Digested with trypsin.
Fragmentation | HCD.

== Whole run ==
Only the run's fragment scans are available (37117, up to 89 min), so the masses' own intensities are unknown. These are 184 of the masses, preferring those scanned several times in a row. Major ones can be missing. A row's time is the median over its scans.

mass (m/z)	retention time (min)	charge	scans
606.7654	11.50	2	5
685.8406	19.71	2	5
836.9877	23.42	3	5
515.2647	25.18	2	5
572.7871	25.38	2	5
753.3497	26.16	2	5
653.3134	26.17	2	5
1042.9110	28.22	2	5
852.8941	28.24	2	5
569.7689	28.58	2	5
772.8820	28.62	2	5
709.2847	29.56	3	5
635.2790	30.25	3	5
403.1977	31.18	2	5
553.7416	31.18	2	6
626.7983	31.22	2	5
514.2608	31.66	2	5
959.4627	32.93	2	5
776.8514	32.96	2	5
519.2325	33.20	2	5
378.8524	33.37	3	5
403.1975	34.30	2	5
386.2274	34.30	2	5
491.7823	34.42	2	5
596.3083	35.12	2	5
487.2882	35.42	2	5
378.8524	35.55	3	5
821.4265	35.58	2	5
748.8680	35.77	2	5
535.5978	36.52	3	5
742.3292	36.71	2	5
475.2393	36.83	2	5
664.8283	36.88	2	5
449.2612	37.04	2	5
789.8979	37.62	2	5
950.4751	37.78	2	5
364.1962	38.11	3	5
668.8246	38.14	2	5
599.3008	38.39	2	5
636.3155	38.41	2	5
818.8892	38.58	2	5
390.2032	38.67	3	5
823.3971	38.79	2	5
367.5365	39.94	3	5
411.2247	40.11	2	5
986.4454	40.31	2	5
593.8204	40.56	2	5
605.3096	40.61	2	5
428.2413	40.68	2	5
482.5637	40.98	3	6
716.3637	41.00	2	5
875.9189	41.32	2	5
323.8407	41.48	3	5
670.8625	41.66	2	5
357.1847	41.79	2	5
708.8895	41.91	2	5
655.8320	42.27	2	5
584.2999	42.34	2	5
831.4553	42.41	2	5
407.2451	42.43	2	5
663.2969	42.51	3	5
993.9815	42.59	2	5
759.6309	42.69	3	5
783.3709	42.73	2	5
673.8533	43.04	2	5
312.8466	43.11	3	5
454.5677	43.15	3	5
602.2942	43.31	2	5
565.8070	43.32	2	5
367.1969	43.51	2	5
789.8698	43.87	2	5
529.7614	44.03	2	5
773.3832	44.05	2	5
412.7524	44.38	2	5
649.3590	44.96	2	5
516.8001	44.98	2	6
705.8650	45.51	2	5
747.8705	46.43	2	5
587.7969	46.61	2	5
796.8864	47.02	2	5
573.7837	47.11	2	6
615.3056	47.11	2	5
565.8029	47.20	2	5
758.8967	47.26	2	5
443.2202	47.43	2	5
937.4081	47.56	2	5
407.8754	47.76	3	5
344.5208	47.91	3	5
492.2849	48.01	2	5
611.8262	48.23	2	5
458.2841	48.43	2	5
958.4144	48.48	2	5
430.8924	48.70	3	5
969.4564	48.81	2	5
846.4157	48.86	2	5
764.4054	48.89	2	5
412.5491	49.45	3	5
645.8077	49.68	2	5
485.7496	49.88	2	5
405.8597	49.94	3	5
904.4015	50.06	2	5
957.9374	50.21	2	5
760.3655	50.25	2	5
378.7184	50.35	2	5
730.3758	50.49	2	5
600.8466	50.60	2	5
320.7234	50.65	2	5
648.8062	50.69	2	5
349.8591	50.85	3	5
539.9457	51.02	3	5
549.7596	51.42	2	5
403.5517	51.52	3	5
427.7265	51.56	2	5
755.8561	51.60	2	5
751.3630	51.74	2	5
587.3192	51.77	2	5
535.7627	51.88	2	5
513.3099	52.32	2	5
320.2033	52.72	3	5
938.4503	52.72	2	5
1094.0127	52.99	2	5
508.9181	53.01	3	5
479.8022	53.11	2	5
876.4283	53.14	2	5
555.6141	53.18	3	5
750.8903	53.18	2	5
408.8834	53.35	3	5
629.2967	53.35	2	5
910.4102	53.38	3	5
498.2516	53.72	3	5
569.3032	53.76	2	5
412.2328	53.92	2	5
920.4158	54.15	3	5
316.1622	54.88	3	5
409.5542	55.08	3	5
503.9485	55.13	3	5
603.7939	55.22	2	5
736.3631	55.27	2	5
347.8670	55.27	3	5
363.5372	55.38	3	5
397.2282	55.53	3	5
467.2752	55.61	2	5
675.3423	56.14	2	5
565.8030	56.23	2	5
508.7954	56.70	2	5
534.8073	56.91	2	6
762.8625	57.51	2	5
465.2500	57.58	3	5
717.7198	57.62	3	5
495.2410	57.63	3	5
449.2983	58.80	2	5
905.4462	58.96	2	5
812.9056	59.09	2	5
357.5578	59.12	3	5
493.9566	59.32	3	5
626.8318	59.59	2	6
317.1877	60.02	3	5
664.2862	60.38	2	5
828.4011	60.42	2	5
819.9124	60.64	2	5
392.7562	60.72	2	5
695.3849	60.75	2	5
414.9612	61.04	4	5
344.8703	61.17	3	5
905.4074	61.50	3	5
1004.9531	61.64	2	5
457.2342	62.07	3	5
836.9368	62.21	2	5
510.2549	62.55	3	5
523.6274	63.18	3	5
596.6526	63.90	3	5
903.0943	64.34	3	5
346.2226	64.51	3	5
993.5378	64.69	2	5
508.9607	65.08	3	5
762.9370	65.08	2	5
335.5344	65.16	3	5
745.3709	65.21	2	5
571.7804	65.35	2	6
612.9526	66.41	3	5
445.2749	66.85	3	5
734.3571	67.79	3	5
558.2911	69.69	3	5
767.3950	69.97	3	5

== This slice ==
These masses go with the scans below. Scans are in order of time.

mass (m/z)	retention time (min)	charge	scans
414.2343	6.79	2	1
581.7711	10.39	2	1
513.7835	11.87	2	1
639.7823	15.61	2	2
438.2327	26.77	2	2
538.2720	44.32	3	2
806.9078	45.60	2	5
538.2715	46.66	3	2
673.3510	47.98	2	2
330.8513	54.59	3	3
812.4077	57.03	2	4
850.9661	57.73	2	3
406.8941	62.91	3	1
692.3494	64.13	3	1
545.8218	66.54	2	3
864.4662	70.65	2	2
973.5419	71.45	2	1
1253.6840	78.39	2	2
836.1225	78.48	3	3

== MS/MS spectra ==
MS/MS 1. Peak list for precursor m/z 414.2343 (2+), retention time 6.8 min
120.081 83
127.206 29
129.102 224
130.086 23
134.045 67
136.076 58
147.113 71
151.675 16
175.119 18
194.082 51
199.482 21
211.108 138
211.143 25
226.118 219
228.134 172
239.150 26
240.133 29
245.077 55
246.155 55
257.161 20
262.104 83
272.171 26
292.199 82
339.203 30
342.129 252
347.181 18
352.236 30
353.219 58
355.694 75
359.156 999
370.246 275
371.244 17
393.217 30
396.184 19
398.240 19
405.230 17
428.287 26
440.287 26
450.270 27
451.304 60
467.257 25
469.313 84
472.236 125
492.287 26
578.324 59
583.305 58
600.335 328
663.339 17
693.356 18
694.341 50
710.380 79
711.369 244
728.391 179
Candidate: VQKLPQD
Conf.: very strong
Peak identities: {"y1": 134.045, "y2": 262.104, "y3": 359.156, "y4": 472.236, "y5": 600.335, "y6": 728.391, "b2": 228.134, "b4": 469.313, "y2-NH3": 245.077, "y3-NH3": 342.129, "y5-NH3": 583.305, "y6-H2O": 710.380, "y6-NH3": 711.369, "y6-H2O(2+)": 355.694, "b2-NH3": 211.108, "b3-NH3": 339.203, "b4-H2O": 451.304, "precursor-H2O(2+)": 405.230, "int LP": 211.143, "int PQ": 226.118, "int QK": 257.161, "int QKL": 370.246}

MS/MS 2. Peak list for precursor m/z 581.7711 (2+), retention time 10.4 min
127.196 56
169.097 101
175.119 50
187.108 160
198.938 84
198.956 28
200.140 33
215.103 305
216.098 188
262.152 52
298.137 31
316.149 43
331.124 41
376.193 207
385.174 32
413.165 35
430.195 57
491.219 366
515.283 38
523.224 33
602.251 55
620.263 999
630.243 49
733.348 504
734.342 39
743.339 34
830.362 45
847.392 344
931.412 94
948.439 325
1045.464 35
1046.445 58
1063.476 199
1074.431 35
Candidate: VDTNIEDNSR
Conf.: very strong
Peak identities: {"y1": 175.119, "y2": 262.152, "y3": 376.193, "y4": 491.219, "y5": 620.263, "y6": 733.348, "y7": 847.392, "y8": 948.439, "y9": 1063.476, "b2": 215.103, "b3": 316.149, "b4": 430.195, "y5-H2O": 602.251, "y7-NH3": 830.362, "y8-NH3": 931.412, "y9-H2O": 1045.464, "y9-NH3": 1046.445, "y9-H2O(2+)": 523.224, "b3-H2O": 298.137, "b4-NH3": 413.165, "a2": 187.108, "int TN": 216.098, "int DTN": 331.124}

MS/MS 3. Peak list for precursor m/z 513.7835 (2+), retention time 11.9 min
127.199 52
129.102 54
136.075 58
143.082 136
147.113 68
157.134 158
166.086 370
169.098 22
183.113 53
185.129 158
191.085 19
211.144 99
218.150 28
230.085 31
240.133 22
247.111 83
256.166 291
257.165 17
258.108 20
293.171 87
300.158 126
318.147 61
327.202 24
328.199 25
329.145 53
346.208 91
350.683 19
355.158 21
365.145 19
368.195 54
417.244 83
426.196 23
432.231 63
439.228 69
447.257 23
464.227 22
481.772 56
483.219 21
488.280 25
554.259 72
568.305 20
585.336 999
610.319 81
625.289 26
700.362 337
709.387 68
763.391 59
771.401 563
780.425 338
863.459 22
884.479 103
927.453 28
Candidate: AAIADPAAQAK
Conf.: very strong
Peak identities: {"y1": 147.113, "y2": 218.150, "y3": 346.208, "y4": 417.244, "y5": 488.280, "y6": 585.336, "y6(2+)": 293.171, "y7": 700.362, "y7(2+)": 350.683, "y8": 771.401, "y9": 884.479, "b2": 143.082, "b3": 256.166, "b4": 327.202, "b7": 610.319, "y1-H2O": 129.102, "y3-H2O": 328.199, "y6-NH3": 568.305, "int AI-CO": 157.134, "int PA": 169.098, "int AI": 185.129, "int PAA": 240.133, "int ADPA": 355.158, "int PAAQ": 368.195, "int PAAQA": 439.228}
Likely interfering peptide: VM(ox)AVYNSVK (2+), giving b2 247.111, b3 318.147, y4 447.257, y6 709.387, y7 780.425, y8 927.453

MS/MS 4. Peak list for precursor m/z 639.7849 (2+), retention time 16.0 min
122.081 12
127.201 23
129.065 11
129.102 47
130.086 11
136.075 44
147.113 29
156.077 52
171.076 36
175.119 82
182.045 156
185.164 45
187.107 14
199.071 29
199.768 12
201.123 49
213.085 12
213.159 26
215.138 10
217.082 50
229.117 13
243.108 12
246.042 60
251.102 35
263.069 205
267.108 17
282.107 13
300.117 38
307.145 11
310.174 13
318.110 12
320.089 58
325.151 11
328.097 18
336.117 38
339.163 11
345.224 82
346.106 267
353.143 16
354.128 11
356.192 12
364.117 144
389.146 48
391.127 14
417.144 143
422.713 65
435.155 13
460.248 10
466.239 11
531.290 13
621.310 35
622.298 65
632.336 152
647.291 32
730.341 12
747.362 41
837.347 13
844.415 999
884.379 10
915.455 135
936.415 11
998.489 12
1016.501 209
Candidate: DM(ox)TAPDTADAVR
Conf.: very strong
Peak identities: {"y1": 175.119, "y3": 345.224, "y4": 460.248, "y5": 531.290, "y6": 632.336, "y7": 747.362, "y8": 844.415, "y8(2+)": 422.713, "y9": 915.455, "y10": 1016.501, "b2": 263.069, "b3": 364.117, "b4": 435.155, "y7-NH3": 730.341, "y10-H2O": 998.489, "b2-CH4SO": 199.071, "b3-CH4SO": 300.117, "b3-H2O": 346.106, "b4-H2O": 417.144, "int PD": 213.085, "int DT": 217.082}

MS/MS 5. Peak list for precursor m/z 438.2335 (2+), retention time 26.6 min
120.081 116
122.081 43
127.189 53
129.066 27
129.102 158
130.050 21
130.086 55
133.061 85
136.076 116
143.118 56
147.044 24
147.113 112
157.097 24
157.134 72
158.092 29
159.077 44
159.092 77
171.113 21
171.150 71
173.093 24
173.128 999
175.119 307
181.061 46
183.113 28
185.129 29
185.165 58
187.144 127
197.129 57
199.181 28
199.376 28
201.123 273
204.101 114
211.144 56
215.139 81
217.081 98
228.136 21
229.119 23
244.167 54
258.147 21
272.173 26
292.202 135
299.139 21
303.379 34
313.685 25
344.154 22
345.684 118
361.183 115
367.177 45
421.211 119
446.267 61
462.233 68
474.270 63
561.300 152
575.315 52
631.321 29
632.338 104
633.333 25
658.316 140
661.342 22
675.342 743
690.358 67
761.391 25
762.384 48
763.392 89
Candidate: TVGGGELSR
Conf.: very weak
Peak identities: {"y1": 175.119, "y5": 561.300, "y7": 675.342, "b2": 201.123, "b3": 258.147, "y1-NH3": 158.092, "y7-NH3": 658.316, "b2-H2O": 183.113, "a2": 173.128, "int VG-CO": 129.102, "int VG": 157.097}

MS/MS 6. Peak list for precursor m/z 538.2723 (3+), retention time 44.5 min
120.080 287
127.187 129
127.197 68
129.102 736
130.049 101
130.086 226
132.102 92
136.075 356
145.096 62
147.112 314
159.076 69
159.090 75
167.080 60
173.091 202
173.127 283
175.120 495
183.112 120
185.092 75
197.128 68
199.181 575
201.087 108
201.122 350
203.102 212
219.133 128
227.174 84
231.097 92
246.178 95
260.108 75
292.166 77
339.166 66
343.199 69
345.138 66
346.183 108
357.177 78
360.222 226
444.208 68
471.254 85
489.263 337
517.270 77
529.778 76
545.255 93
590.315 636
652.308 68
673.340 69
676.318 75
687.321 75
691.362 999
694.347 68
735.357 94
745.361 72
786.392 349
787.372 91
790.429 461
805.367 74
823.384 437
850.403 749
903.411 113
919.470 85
Candidate: YKAETTEVTTENVK
Conf.: very strong
Peak identities: {"y1": 147.112, "y2": 246.178, "y3": 360.222, "y4": 489.263, "y5": 590.315, "y6": 691.362, "y6(2+)": 346.183, "y7": 790.429, "y8": 919.470, "b2": 292.166, "b6": 694.347, "b7": 823.384, "y1-H2O": 129.102, "y1-NH3": 130.086, "y3-NH3": 343.199, "y4-H2O": 471.254, "y6-H2O": 673.340, "b6-H2O": 676.318, "b6-NH3(2+)": 339.166, "b7-H2O": 805.367, "int AE-CO": 173.091, "int VT-CO": 173.127, "int VT-H2O": 183.112, "int TT-H2O": 185.092, "int AE": 201.087, "int VT": 201.122, "int TT": 203.102, "int ET": 231.097, "int TEN": 345.138, "int TENV": 444.208, "imm. Y": 136.075}

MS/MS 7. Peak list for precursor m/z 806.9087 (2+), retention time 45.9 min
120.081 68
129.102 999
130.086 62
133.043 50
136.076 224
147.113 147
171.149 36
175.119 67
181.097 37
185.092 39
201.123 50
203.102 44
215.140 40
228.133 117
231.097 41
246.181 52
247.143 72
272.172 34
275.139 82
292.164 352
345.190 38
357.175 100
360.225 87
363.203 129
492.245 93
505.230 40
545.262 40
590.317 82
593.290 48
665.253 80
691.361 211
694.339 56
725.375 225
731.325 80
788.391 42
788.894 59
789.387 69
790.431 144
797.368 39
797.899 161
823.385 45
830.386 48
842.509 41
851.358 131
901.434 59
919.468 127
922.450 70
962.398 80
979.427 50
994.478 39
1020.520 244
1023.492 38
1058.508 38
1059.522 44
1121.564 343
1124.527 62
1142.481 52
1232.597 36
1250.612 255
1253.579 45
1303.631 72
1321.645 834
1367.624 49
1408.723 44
The same neutral mass as scan 6, in a different charge state. The peaks in common include scan 6's b7, y1, y2, y3, y5, y6, y7 and y8.
Candidate: YKAETTEVTTENVK
Conf.: very strong
Peak identities: {"y1": 147.113, "y2": 246.181, "y3": 360.225, "y5": 590.317, "y6": 691.361, "y7": 790.431, "y8": 919.468, "y9": 1020.520, "y10": 1121.564, "y11": 1250.612, "y12": 1321.645, "y13(2+)": 725.375, "b2": 292.164, "b3": 363.203, "b4": 492.245, "b5": 593.290, "b6": 694.339, "b7": 823.385, "b8": 922.450, "b9": 1023.492, "b11": 1253.579, "b12": 1367.624, "y1-H2O": 129.102, "y1-NH3": 130.086, "y11-H2O": 1232.597, "y12-H2O": 1303.631, "b2-NH3": 275.139, "b3-H2O": 345.190, "precursor-H2O(2+)": 797.899, "int TT-H2O": 185.092, "int VT": 201.123, "int TT": 203.102, "int ET": 231.097, "imm. Y": 136.076}

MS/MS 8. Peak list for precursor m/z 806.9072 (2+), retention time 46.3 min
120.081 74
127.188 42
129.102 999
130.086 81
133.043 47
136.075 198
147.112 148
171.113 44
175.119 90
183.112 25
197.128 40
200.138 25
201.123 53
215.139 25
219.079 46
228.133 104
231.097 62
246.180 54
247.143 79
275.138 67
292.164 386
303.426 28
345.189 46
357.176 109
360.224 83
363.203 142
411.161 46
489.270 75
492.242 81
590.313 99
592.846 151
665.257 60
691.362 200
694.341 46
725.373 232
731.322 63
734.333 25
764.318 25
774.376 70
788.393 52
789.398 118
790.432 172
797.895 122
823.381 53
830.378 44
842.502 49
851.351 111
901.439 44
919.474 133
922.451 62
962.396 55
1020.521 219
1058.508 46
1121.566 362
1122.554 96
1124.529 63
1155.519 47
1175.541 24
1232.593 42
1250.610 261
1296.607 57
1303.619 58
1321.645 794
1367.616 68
The same precursor as scan 7 and at about the same time. Shared peaks include scan 7's y6, y7, y8, y9, y10, y11, y12 and y13(2+).
Candidate: YKAETTEVTTENVK
Conf.: very strong
Peak identities: {"y1": 147.112, "y2": 246.180, "y3": 360.224, "y4": 489.270, "y5": 590.313, "y6": 691.362, "y7": 790.432, "y8": 919.474, "y9": 1020.521, "y10": 1121.566, "y11": 1250.610, "y12": 1321.645, "y13(2+)": 725.373, "b2": 292.164, "b3": 363.203, "b4": 492.242, "b6": 694.341, "b7": 823.381, "b8": 922.451, "b10": 1124.529, "b12": 1367.616, "y1-H2O": 129.102, "y1-NH3": 130.086, "y11-H2O": 1232.593, "y12-H2O": 1303.619, "b2-NH3": 275.138, "b3-H2O": 345.189, "precursor-H2O(2+)": 797.895, "int VT-H2O": 183.112, "int KA": 200.138, "int VT": 201.123, "int ET": 231.097, "imm. Y": 136.075}

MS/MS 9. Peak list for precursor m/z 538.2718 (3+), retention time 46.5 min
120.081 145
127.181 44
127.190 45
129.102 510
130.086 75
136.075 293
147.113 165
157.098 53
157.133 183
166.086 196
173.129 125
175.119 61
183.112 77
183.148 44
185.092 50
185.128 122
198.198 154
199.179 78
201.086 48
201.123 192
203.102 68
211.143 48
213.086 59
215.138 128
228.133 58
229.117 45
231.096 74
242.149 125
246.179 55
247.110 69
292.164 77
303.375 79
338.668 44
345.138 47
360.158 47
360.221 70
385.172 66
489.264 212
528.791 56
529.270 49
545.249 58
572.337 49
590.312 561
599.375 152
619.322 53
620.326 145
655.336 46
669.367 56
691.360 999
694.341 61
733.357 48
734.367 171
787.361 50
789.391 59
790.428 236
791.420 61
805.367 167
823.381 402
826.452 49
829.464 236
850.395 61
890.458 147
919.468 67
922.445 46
Same precursor as scan 6, but 2 min later. Shared peaks include that scan's y1, y2, y3, y4, y5, y6, y7 and y8.
Candidate: YKAETTEVTTENVK
Conf.: very strong
Peak identities: {"y1": 147.113, "y2": 246.179, "y3": 360.221, "y4": 489.264, "y5": 590.312, "y6": 691.360, "y7": 790.428, "y8": 919.468, "b2": 292.164, "b6": 694.341, "b7": 823.381, "b8": 922.445, "y1-H2O": 129.102, "y1-NH3": 130.086, "b6-H2O(2+)": 338.668, "b7-H2O": 805.367, "int VT-CO": 173.129, "int VT-H2O": 183.112, "int TT-H2O": 185.092, "int AE": 201.086, "int VT": 201.123, "int TT": 203.102, "int ET-H2O": 213.086, "int EV": 229.117, "int ET": 231.096, "int TEN": 345.138, "imm. Y": 136.075}

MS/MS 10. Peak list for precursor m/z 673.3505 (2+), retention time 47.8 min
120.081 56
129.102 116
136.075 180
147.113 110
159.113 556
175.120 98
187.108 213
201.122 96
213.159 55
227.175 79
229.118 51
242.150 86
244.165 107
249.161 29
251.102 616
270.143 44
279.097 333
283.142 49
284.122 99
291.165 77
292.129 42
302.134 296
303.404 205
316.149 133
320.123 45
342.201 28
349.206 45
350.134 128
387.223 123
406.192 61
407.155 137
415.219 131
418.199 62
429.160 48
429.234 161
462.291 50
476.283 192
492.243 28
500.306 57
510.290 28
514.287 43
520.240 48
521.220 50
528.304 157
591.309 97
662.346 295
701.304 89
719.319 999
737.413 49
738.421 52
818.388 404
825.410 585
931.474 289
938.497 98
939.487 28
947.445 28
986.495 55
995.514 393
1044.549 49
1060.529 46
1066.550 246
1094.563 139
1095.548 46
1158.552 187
Candidate: VSDILVPTDDGSK
Conf.: strong
Peak identities: {"y1": 147.113, "y3": 291.165, "y4": 406.192, "y5": 521.220, "y7": 719.319, "y8": 818.388, "y9": 931.474, "y10": 1044.549, "b2": 187.108, "b3": 302.134, "b4": 415.219, "b5": 528.304, "y1-H2O": 129.102, "y7-H2O": 701.304, "b3-H2O": 284.122, "b5-H2O": 510.290, "a2": 159.113, "a4": 387.223, "a5": 500.306, "int SDI": 316.149, "int DIL": 342.201, "int PTDD": 429.160, "int SDIL": 429.234}

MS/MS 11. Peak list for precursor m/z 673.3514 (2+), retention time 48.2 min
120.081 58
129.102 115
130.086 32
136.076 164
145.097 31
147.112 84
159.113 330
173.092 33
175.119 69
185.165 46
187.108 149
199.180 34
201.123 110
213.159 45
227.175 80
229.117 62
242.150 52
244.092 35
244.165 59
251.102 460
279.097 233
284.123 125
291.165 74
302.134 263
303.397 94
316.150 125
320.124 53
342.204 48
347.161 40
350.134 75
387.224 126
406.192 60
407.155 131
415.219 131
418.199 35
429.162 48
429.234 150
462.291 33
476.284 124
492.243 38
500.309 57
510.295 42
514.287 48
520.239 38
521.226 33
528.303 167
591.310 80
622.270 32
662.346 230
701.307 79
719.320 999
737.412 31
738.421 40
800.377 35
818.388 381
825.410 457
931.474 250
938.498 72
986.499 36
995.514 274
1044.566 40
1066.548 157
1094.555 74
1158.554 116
The same precursor as scan 10 and at about the same time. Recurring here: that scan's y1, y3, y4, y5, y7, y8, y9 and y10.
Candidate: VSDILVPTDDGSK
Conf.: strong
Peak identities: {"y1": 147.112, "y3": 291.165, "y4": 406.192, "y5": 521.226, "y6": 622.270, "y7": 719.320, "y8": 818.388, "y9": 931.474, "y10": 1044.566, "b2": 187.108, "b3": 302.134, "b4": 415.219, "b5": 528.303, "y1-H2O": 129.102, "y1-NH3": 130.086, "y7-H2O": 701.307, "y8-H2O": 800.377, "b3-H2O": 284.123, "b5-H2O": 510.295, "a2": 159.113, "a4": 387.224, "a5": 500.309, "int LV-CO": 185.165, "int IL-CO": 199.180, "int DI-CO": 201.123, "int LV": 213.159, "int IL": 227.175, "int DI": 229.117, "int SDI": 316.150, "int DIL": 342.204, "int PTDD": 429.162, "int SDIL": 429.234}

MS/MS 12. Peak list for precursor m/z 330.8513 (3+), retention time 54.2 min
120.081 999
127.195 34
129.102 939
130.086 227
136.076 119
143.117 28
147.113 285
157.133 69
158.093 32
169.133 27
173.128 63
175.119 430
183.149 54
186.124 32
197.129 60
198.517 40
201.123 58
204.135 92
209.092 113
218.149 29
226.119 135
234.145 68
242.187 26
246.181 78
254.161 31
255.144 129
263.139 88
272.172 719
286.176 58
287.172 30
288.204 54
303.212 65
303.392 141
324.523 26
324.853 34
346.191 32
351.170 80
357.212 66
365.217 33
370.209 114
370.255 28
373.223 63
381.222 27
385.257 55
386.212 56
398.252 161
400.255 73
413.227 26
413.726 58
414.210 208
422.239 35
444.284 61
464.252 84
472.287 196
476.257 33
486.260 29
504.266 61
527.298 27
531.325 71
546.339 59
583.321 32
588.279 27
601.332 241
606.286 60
Candidate: FNKESLPR
Conf.: very strong
Peak identities: {"y1": 175.119, "y2": 272.172, "y3": 385.257, "y4": 472.287, "y5": 601.332, "y6(2+)": 365.217, "y7(2+)": 422.239, "b5": 606.286, "y1-NH3": 158.093, "y2-H2O": 254.161, "y2-NH3": 255.144, "y5-H2O": 583.321, "y7-NH3(2+)": 413.726, "b5-H2O": 588.279, "int SL-CO": 173.128, "int SL": 201.123, "imm. F": 120.081}

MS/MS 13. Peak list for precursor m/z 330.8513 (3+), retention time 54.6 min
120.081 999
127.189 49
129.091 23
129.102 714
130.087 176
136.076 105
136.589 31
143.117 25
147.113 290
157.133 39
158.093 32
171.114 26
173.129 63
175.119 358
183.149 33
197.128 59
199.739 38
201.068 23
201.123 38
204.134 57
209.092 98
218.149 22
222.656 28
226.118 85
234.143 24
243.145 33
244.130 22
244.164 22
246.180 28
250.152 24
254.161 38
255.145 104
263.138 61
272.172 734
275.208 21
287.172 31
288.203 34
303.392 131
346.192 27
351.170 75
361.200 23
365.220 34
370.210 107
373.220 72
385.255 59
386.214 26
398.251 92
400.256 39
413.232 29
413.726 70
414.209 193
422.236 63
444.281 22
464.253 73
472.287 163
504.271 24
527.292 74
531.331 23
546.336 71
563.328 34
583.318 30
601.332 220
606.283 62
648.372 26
The same precursor as scan 12 and at about the same time. The peaks in common include scan 12's b5, y1, y2, y3, y4, y5, y6(2+) and y7(2+).
Candidate: FNKESLPR
Conf.: very strong
Peak identities: {"y1": 175.119, "y2": 272.172, "y2(2+)": 136.589, "y3": 385.255, "y4": 472.287, "y5": 601.332, "y6(2+)": 365.220, "y7(2+)": 422.236, "b5": 606.283, "y1-NH3": 158.093, "y2-H2O": 254.161, "y2-NH3": 255.145, "y5-H2O": 583.318, "y7-H2O(2+)": 413.232, "y7-NH3(2+)": 413.726, "int SL-CO": 173.129, "int SL": 201.123, "int NK": 243.145, "imm. F": 120.081}

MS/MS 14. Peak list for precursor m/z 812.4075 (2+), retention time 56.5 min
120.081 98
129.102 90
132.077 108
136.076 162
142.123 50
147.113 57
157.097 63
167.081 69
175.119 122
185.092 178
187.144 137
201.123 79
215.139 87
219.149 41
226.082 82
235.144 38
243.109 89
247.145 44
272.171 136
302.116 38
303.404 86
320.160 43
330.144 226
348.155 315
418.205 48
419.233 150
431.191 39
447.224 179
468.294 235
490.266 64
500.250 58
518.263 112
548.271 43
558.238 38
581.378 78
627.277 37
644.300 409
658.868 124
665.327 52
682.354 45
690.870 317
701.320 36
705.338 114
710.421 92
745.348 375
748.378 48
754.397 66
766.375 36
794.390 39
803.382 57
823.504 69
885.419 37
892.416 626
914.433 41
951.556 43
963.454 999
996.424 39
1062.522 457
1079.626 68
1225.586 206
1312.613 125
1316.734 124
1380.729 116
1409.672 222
Candidate: ITPSYVAFTPENER
Conf.: very strong
Peak identities: {"y1": 175.119, "y3": 418.205, "y5": 644.300, "y6": 745.348, "y7": 892.416, "y8": 963.454, "y9": 1062.522, "y10": 1225.586, "y11": 1312.613, "y12": 1409.672, "y12(2+)": 705.338, "b2": 215.139, "y5-NH3": 627.277, "a2": 187.144, "int PS-CO": 157.097, "int PS-H2O": 167.081, "int PS": 185.092, "int AFT": 320.160, "int PSY-H2O": 330.144, "int PSY": 348.155, "int VAFT": 419.233, "int PSYV": 447.224, "int PSYVA": 518.263, "int PSYVAF": 665.327, "imm. F": 120.081, "imm. Y": 136.076}

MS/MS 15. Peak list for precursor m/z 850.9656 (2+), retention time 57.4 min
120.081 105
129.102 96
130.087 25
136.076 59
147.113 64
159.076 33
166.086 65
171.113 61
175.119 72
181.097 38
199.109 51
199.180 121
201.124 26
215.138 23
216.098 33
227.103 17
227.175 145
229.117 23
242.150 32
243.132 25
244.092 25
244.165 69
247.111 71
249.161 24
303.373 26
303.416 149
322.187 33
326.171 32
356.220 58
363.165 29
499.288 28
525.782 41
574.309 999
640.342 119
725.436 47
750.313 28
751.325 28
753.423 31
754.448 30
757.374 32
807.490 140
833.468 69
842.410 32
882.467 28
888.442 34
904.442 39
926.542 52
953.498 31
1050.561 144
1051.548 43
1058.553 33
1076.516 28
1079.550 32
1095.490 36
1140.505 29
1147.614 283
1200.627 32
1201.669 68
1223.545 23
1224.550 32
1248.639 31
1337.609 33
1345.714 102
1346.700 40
Candidate: LLEPTPPAELPNANPK
Conf.: very strong
Peak identities: {"y1": 147.113, "y2": 244.165, "y6": 640.342, "y7": 753.423, "y8": 882.467, "y9": 953.498, "y10": 1050.561, "y10(2+)": 525.782, "y11": 1147.614, "y11(2+)": 574.309, "y13": 1345.714, "b2": 227.175, "b3": 356.220, "y1-H2O": 129.102, "y1-NH3": 130.087, "a2": 199.180, "int PT-CO": 171.113, "int PT-H2O": 181.097, "int PT": 199.109, "int LE-CO": 215.138, "int EP": 227.103, "int LE": 243.132}

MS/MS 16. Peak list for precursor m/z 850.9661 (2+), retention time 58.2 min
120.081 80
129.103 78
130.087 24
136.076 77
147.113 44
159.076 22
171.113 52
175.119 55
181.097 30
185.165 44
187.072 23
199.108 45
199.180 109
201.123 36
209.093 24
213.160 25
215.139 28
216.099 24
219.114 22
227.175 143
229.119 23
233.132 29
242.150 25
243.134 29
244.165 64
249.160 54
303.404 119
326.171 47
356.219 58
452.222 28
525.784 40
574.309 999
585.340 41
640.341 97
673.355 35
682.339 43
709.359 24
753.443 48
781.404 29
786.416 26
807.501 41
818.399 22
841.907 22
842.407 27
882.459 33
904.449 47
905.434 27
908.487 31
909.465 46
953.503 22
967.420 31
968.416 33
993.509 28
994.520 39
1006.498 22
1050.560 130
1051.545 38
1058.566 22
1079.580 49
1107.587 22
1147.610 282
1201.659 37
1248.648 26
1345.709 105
Same precursor as scan 15. Shared peaks include scan 15's y6, y8, y9, y10, y10(2+), y11, y11(2+) and y13.
Candidate: LLEPTPPAELPNANPK
Conf.: very strong
Peak identities: {"y1": 147.113, "y2": 244.165, "y6": 640.341, "y8": 882.459, "y9": 953.503, "y10": 1050.560, "y10(2+)": 525.784, "y11": 1147.610, "y11(2+)": 574.309, "y12": 1248.648, "y13": 1345.709, "y13(2+)": 673.355, "b2": 227.175, "b3": 356.219, "y1-H2O": 129.103, "y1-NH3": 130.087, "a2": 199.180, "int PT-CO": 171.113, "int PT-H2O": 181.097, "int PT": 199.108, "int LE-CO": 215.139, "int LE": 243.134}

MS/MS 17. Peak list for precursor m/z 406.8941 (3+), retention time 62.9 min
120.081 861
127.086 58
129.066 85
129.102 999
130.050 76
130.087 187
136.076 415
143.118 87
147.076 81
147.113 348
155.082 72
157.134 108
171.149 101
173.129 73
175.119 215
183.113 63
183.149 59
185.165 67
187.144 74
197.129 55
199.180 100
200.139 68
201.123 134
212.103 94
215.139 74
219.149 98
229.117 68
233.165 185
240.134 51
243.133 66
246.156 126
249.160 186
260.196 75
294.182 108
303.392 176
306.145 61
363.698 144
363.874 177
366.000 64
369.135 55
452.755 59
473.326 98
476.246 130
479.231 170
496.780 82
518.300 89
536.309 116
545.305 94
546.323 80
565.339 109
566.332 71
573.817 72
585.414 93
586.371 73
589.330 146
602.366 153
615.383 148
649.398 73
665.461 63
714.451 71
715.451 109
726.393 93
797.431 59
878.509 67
Candidate: AGPNYLEGLRK with an M+1 precursor
Conf.: very strong
Peak identities: {"y1": 147.113, "y5": 602.366, "y6": 715.451, "y7": 878.509, "y8(2+)": 496.780, "y9(2+)": 545.305, "y9(3+)": 363.874, "y10(2+)": 573.817, "b2": 129.066, "y1-H2O": 129.102, "y1-NH3": 130.087, "y3-NH3(2+)": 200.139, "imm. Y": 136.076}

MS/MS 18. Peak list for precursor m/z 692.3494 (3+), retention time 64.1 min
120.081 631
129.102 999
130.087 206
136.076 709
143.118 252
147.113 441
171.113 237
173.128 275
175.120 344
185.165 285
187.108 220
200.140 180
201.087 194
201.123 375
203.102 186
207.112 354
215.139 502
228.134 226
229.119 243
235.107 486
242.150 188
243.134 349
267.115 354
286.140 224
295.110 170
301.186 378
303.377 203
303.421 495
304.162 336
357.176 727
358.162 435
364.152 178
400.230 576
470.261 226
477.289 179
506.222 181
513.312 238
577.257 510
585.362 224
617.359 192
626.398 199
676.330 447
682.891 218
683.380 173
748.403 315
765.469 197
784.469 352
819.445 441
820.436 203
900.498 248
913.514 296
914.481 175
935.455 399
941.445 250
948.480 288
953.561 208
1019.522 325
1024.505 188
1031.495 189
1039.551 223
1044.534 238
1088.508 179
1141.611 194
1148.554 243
Candidate: AKEALELM(ox)EPGTLVASDER
Conf.: strong
Peak identities: {"y1": 175.120, "y2": 304.162, "y4": 506.222, "y5": 577.257, "y6": 676.330, "y10": 1044.534, "b2": 200.140, "b5": 513.312, "b9": 1031.495, "a3": 301.186}
Likely interfering peptide: LEDLESALIPQR (2+), giving b2 243.134, b3 358.162, y3 400.230, y5 626.398, y7 784.469, y8 913.514

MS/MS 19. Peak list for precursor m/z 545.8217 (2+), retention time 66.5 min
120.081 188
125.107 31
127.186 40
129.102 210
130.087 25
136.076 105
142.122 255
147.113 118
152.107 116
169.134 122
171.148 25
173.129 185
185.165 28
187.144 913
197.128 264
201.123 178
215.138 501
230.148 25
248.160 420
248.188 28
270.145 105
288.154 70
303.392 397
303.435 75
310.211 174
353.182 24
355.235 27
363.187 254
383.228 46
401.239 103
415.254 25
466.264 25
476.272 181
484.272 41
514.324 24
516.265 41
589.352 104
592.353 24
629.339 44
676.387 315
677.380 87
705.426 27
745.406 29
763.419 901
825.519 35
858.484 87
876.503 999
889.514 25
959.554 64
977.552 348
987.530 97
Candidate: LTLSSLIDTK
Conf.: very strong
Peak identities: {"y1": 147.113, "y2": 248.160, "y3": 363.187, "y4": 476.272, "y5": 589.352, "y6": 676.387, "y7": 763.419, "y8": 876.503, "y9": 977.552, "b2": 215.138, "b4": 415.254, "y1-H2O": 129.102, "y1-NH3": 130.087, "y2-H2O": 230.148, "y7-H2O": 745.406, "y8-H2O": 858.484, "b2-H2O": 197.128, "b3-H2O": 310.211, "b5-H2O": 484.272, "a2": 187.144, "int LS-CO": 173.129, "int LS": 201.123, "int LSS-H2O": 270.145, "int LSS": 288.154, "int LSSL": 401.239}

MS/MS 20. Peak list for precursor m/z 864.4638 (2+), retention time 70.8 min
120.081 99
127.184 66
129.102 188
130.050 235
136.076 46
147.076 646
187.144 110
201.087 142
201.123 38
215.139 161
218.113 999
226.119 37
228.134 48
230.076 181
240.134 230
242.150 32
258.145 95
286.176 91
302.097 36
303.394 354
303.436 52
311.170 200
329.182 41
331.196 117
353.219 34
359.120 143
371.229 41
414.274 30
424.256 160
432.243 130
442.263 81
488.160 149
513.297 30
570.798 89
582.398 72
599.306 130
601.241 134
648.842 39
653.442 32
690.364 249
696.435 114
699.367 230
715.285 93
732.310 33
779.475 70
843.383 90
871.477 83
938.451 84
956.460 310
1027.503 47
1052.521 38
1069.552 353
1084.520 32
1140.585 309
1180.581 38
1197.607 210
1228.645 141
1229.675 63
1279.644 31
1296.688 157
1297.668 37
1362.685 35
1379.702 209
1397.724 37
Candidate: NDEELNKLLAGVTIAQ
Conf.: very strong
Peak identities: {"y1": 147.076, "y2": 218.113, "y3": 331.196, "y4": 432.243, "b2": 230.076, "b3": 359.120, "b4": 488.160, "b5": 601.241, "b6": 715.285, "b7": 843.383, "b8": 956.460, "b9": 1069.552, "b10": 1140.585, "b10(2+)": 570.798, "b11": 1197.607, "b11(2+)": 599.306, "b12": 1296.688, "b12(2+)": 648.842, "b13": 1397.724, "b13(2+)": 699.367, "y1-NH3": 130.050, "y2-NH3": 201.087, "y5-H2O": 513.297, "b8-H2O": 938.451, "b9-NH3": 1052.521, "b11-NH3": 1180.581, "b12-NH3": 1279.644, "b13-H2O": 1379.702, "b13-H2O(2+)": 690.364, "int TI-CO": 187.144, "int VT": 201.123, "int TI": 215.139, "int LN": 228.134, "int GVT-H2O": 240.134, "int LAG": 242.150, "int GVT": 258.145, "int TIA": 286.176, "int AGVT": 329.182, "int GVTI": 371.229}

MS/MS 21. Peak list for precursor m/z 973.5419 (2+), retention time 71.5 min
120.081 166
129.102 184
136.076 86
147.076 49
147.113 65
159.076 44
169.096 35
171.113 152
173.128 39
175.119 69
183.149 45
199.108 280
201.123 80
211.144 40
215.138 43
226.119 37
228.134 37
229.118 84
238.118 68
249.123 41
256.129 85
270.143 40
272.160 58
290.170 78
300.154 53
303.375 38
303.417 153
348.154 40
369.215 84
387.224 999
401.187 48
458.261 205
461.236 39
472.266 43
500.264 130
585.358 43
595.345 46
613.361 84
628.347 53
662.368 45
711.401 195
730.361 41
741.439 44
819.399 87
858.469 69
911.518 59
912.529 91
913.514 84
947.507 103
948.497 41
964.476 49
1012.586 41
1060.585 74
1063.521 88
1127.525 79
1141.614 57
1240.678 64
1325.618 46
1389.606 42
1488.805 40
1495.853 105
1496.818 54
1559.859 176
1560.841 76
Candidate: VETGILKP(ox)GMVVTFAPTGL
Conf.: moderate
Runners-up: VETGILKPGM(ox)VVTFAPTGL [very weak]
Positional isomers that this scan does not fully resolve.
Peak identities (first sequence): {"y3": 290.170, "y4": 387.224, "y5": 458.261, "b2": 229.118, "b5": 500.264, "b6": 613.361, "b7": 741.439, "b9": 911.518, "b11": 1141.614, "b12": 1240.678, "b14": 1488.805, "b15": 1559.859, "y2-H2O": 171.113, "y3-H2O": 272.160, "y4-H2O": 369.215, "b6-H2O": 595.345, "b13-H2O(2+)": 662.368, "a2": 201.123, "a6": 585.358, "int TG": 159.076, "int AP": 169.096, "int PT": 199.108, "int PTG-H2O": 238.118, "int TF": 249.123, "int PTG": 256.129, "int APT": 270.143, "int P(ox)GMV": 401.187, "imm. F": 120.081}

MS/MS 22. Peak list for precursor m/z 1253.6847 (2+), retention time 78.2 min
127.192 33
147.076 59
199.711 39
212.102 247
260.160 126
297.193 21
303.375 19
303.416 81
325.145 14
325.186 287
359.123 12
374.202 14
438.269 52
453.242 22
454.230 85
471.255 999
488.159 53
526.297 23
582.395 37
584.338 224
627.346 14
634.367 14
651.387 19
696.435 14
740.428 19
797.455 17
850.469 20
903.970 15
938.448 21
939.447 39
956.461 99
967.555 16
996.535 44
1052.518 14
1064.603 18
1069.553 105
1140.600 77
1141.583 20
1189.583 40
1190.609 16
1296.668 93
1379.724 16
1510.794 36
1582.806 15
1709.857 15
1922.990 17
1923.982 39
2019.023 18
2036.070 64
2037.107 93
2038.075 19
Compared with scan 20, this peptide measures about 778.44 Da heavier. The peaks in common include that scan's b3, b4, b8, b9, b10, b12 and y1. Shifted by that mass: that scan's y2 to 996.535 (y10 here).
Candidate: NDEELNKLLAGVTIAQGGVLPNIQ
Conf.: very strong
Peak identities: {"y1": 147.076, "y2": 260.160, "y3": 374.202, "y4": 471.255, "y5": 584.338, "y7": 740.428, "y8": 797.455, "y10": 996.535, "b3": 359.123, "b4": 488.159, "b8": 956.461, "b9": 1069.553, "b10": 1140.600, "b12": 1296.668, "b14": 1510.794, "b19": 1922.990, "b20": 2036.070, "y4-H2O": 453.242, "y4-NH3": 454.230, "b8-H2O": 938.448, "b8-NH3": 939.447, "b9-NH3": 1052.518, "b13-H2O": 1379.724, "b18-NH3(2+)": 903.970, "int PN": 212.102, "int LPN": 325.186, "int LPNI": 438.269, "b19 M+1": 1923.982}

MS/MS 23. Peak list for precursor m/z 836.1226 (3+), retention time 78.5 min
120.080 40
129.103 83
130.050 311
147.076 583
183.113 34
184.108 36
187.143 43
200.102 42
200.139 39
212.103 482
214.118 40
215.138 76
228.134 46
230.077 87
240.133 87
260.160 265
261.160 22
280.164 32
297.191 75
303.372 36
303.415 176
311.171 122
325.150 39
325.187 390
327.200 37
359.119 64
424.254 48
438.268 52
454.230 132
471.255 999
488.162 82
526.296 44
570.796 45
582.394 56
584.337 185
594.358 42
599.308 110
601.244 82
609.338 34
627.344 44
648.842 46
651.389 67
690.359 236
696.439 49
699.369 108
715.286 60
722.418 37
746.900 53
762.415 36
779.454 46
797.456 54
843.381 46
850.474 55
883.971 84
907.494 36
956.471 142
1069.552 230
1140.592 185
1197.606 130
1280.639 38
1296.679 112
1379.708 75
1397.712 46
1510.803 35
The same neutral mass as scan 22, in a different charge state and at about the same time. Recurring here: that scan's b10, b12, b14, y1, y2, y4, y5 and y8.
Candidate: NDEELNKLLAGVTIAQGGVLPNIQ
Conf.: very strong
Peak identities: {"y1": 147.076, "y2": 260.160, "y4": 471.255, "y5": 584.337, "y8": 797.456, "b2": 230.077, "b3": 359.119, "b4": 488.162, "b5": 601.244, "b6": 715.286, "b7": 843.381, "b8": 956.471, "b9": 1069.552, "b10": 1140.592, "b10(2+)": 570.796, "b11": 1197.606, "b11(2+)": 599.308, "b12": 1296.679, "b12(2+)": 648.842, "b13": 1397.712, "b13(2+)": 699.369, "b14": 1510.803, "b17(2+)": 883.971, "y1-NH3": 130.050, "y4-NH3": 454.230, "b13-H2O": 1379.708, "b13-H2O(2+)": 690.359, "b14-H2O(2+)": 746.900, "int PN-CO": 184.108, "int TI-CO": 187.143, "int AQ": 200.102, "int LN-CO": 200.139, "int PN": 212.103, "int GGV": 214.118, "int TI": 215.138, "int LN": 228.134, "int LPN": 325.187, "int GGVL": 327.200, "int VLPN": 424.254, "int LPNI": 438.268}

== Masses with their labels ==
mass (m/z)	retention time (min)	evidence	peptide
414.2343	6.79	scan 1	VQKLPQD
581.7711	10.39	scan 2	VDTNIEDNSR
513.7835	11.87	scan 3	AAIADPAAQAK
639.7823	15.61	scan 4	DM(ox)TAPDTADAVR
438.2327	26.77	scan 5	TVGGGELSR (only a guess)
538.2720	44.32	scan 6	YKAETTEVTTENVK
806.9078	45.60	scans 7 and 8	YKAETTEVTTENVK
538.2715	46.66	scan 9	YKAETTEVTTENVK
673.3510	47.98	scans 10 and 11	VSDILVPTDDGSK
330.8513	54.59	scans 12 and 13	FNKESLPR
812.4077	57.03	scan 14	ITPSYVAFTPENER
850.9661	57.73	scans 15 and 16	LLEPTPPAELPNANPK
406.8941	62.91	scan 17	AGPNYLEGLRK with an M+1 precursor
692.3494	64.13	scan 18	AKEALELM(ox)EPGTLVASDER
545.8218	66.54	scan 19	LTLSSLIDTK
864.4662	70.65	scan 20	NDEELNKLLAGVTIAQ
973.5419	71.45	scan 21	VETGILKP(ox)GMVVTFAPTGL (site uncertain)
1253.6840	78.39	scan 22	NDEELNKLLAGVTIAQGGVLPNIQ
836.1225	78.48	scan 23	NDEELNKLLAGVTIAQGGVLPNIQ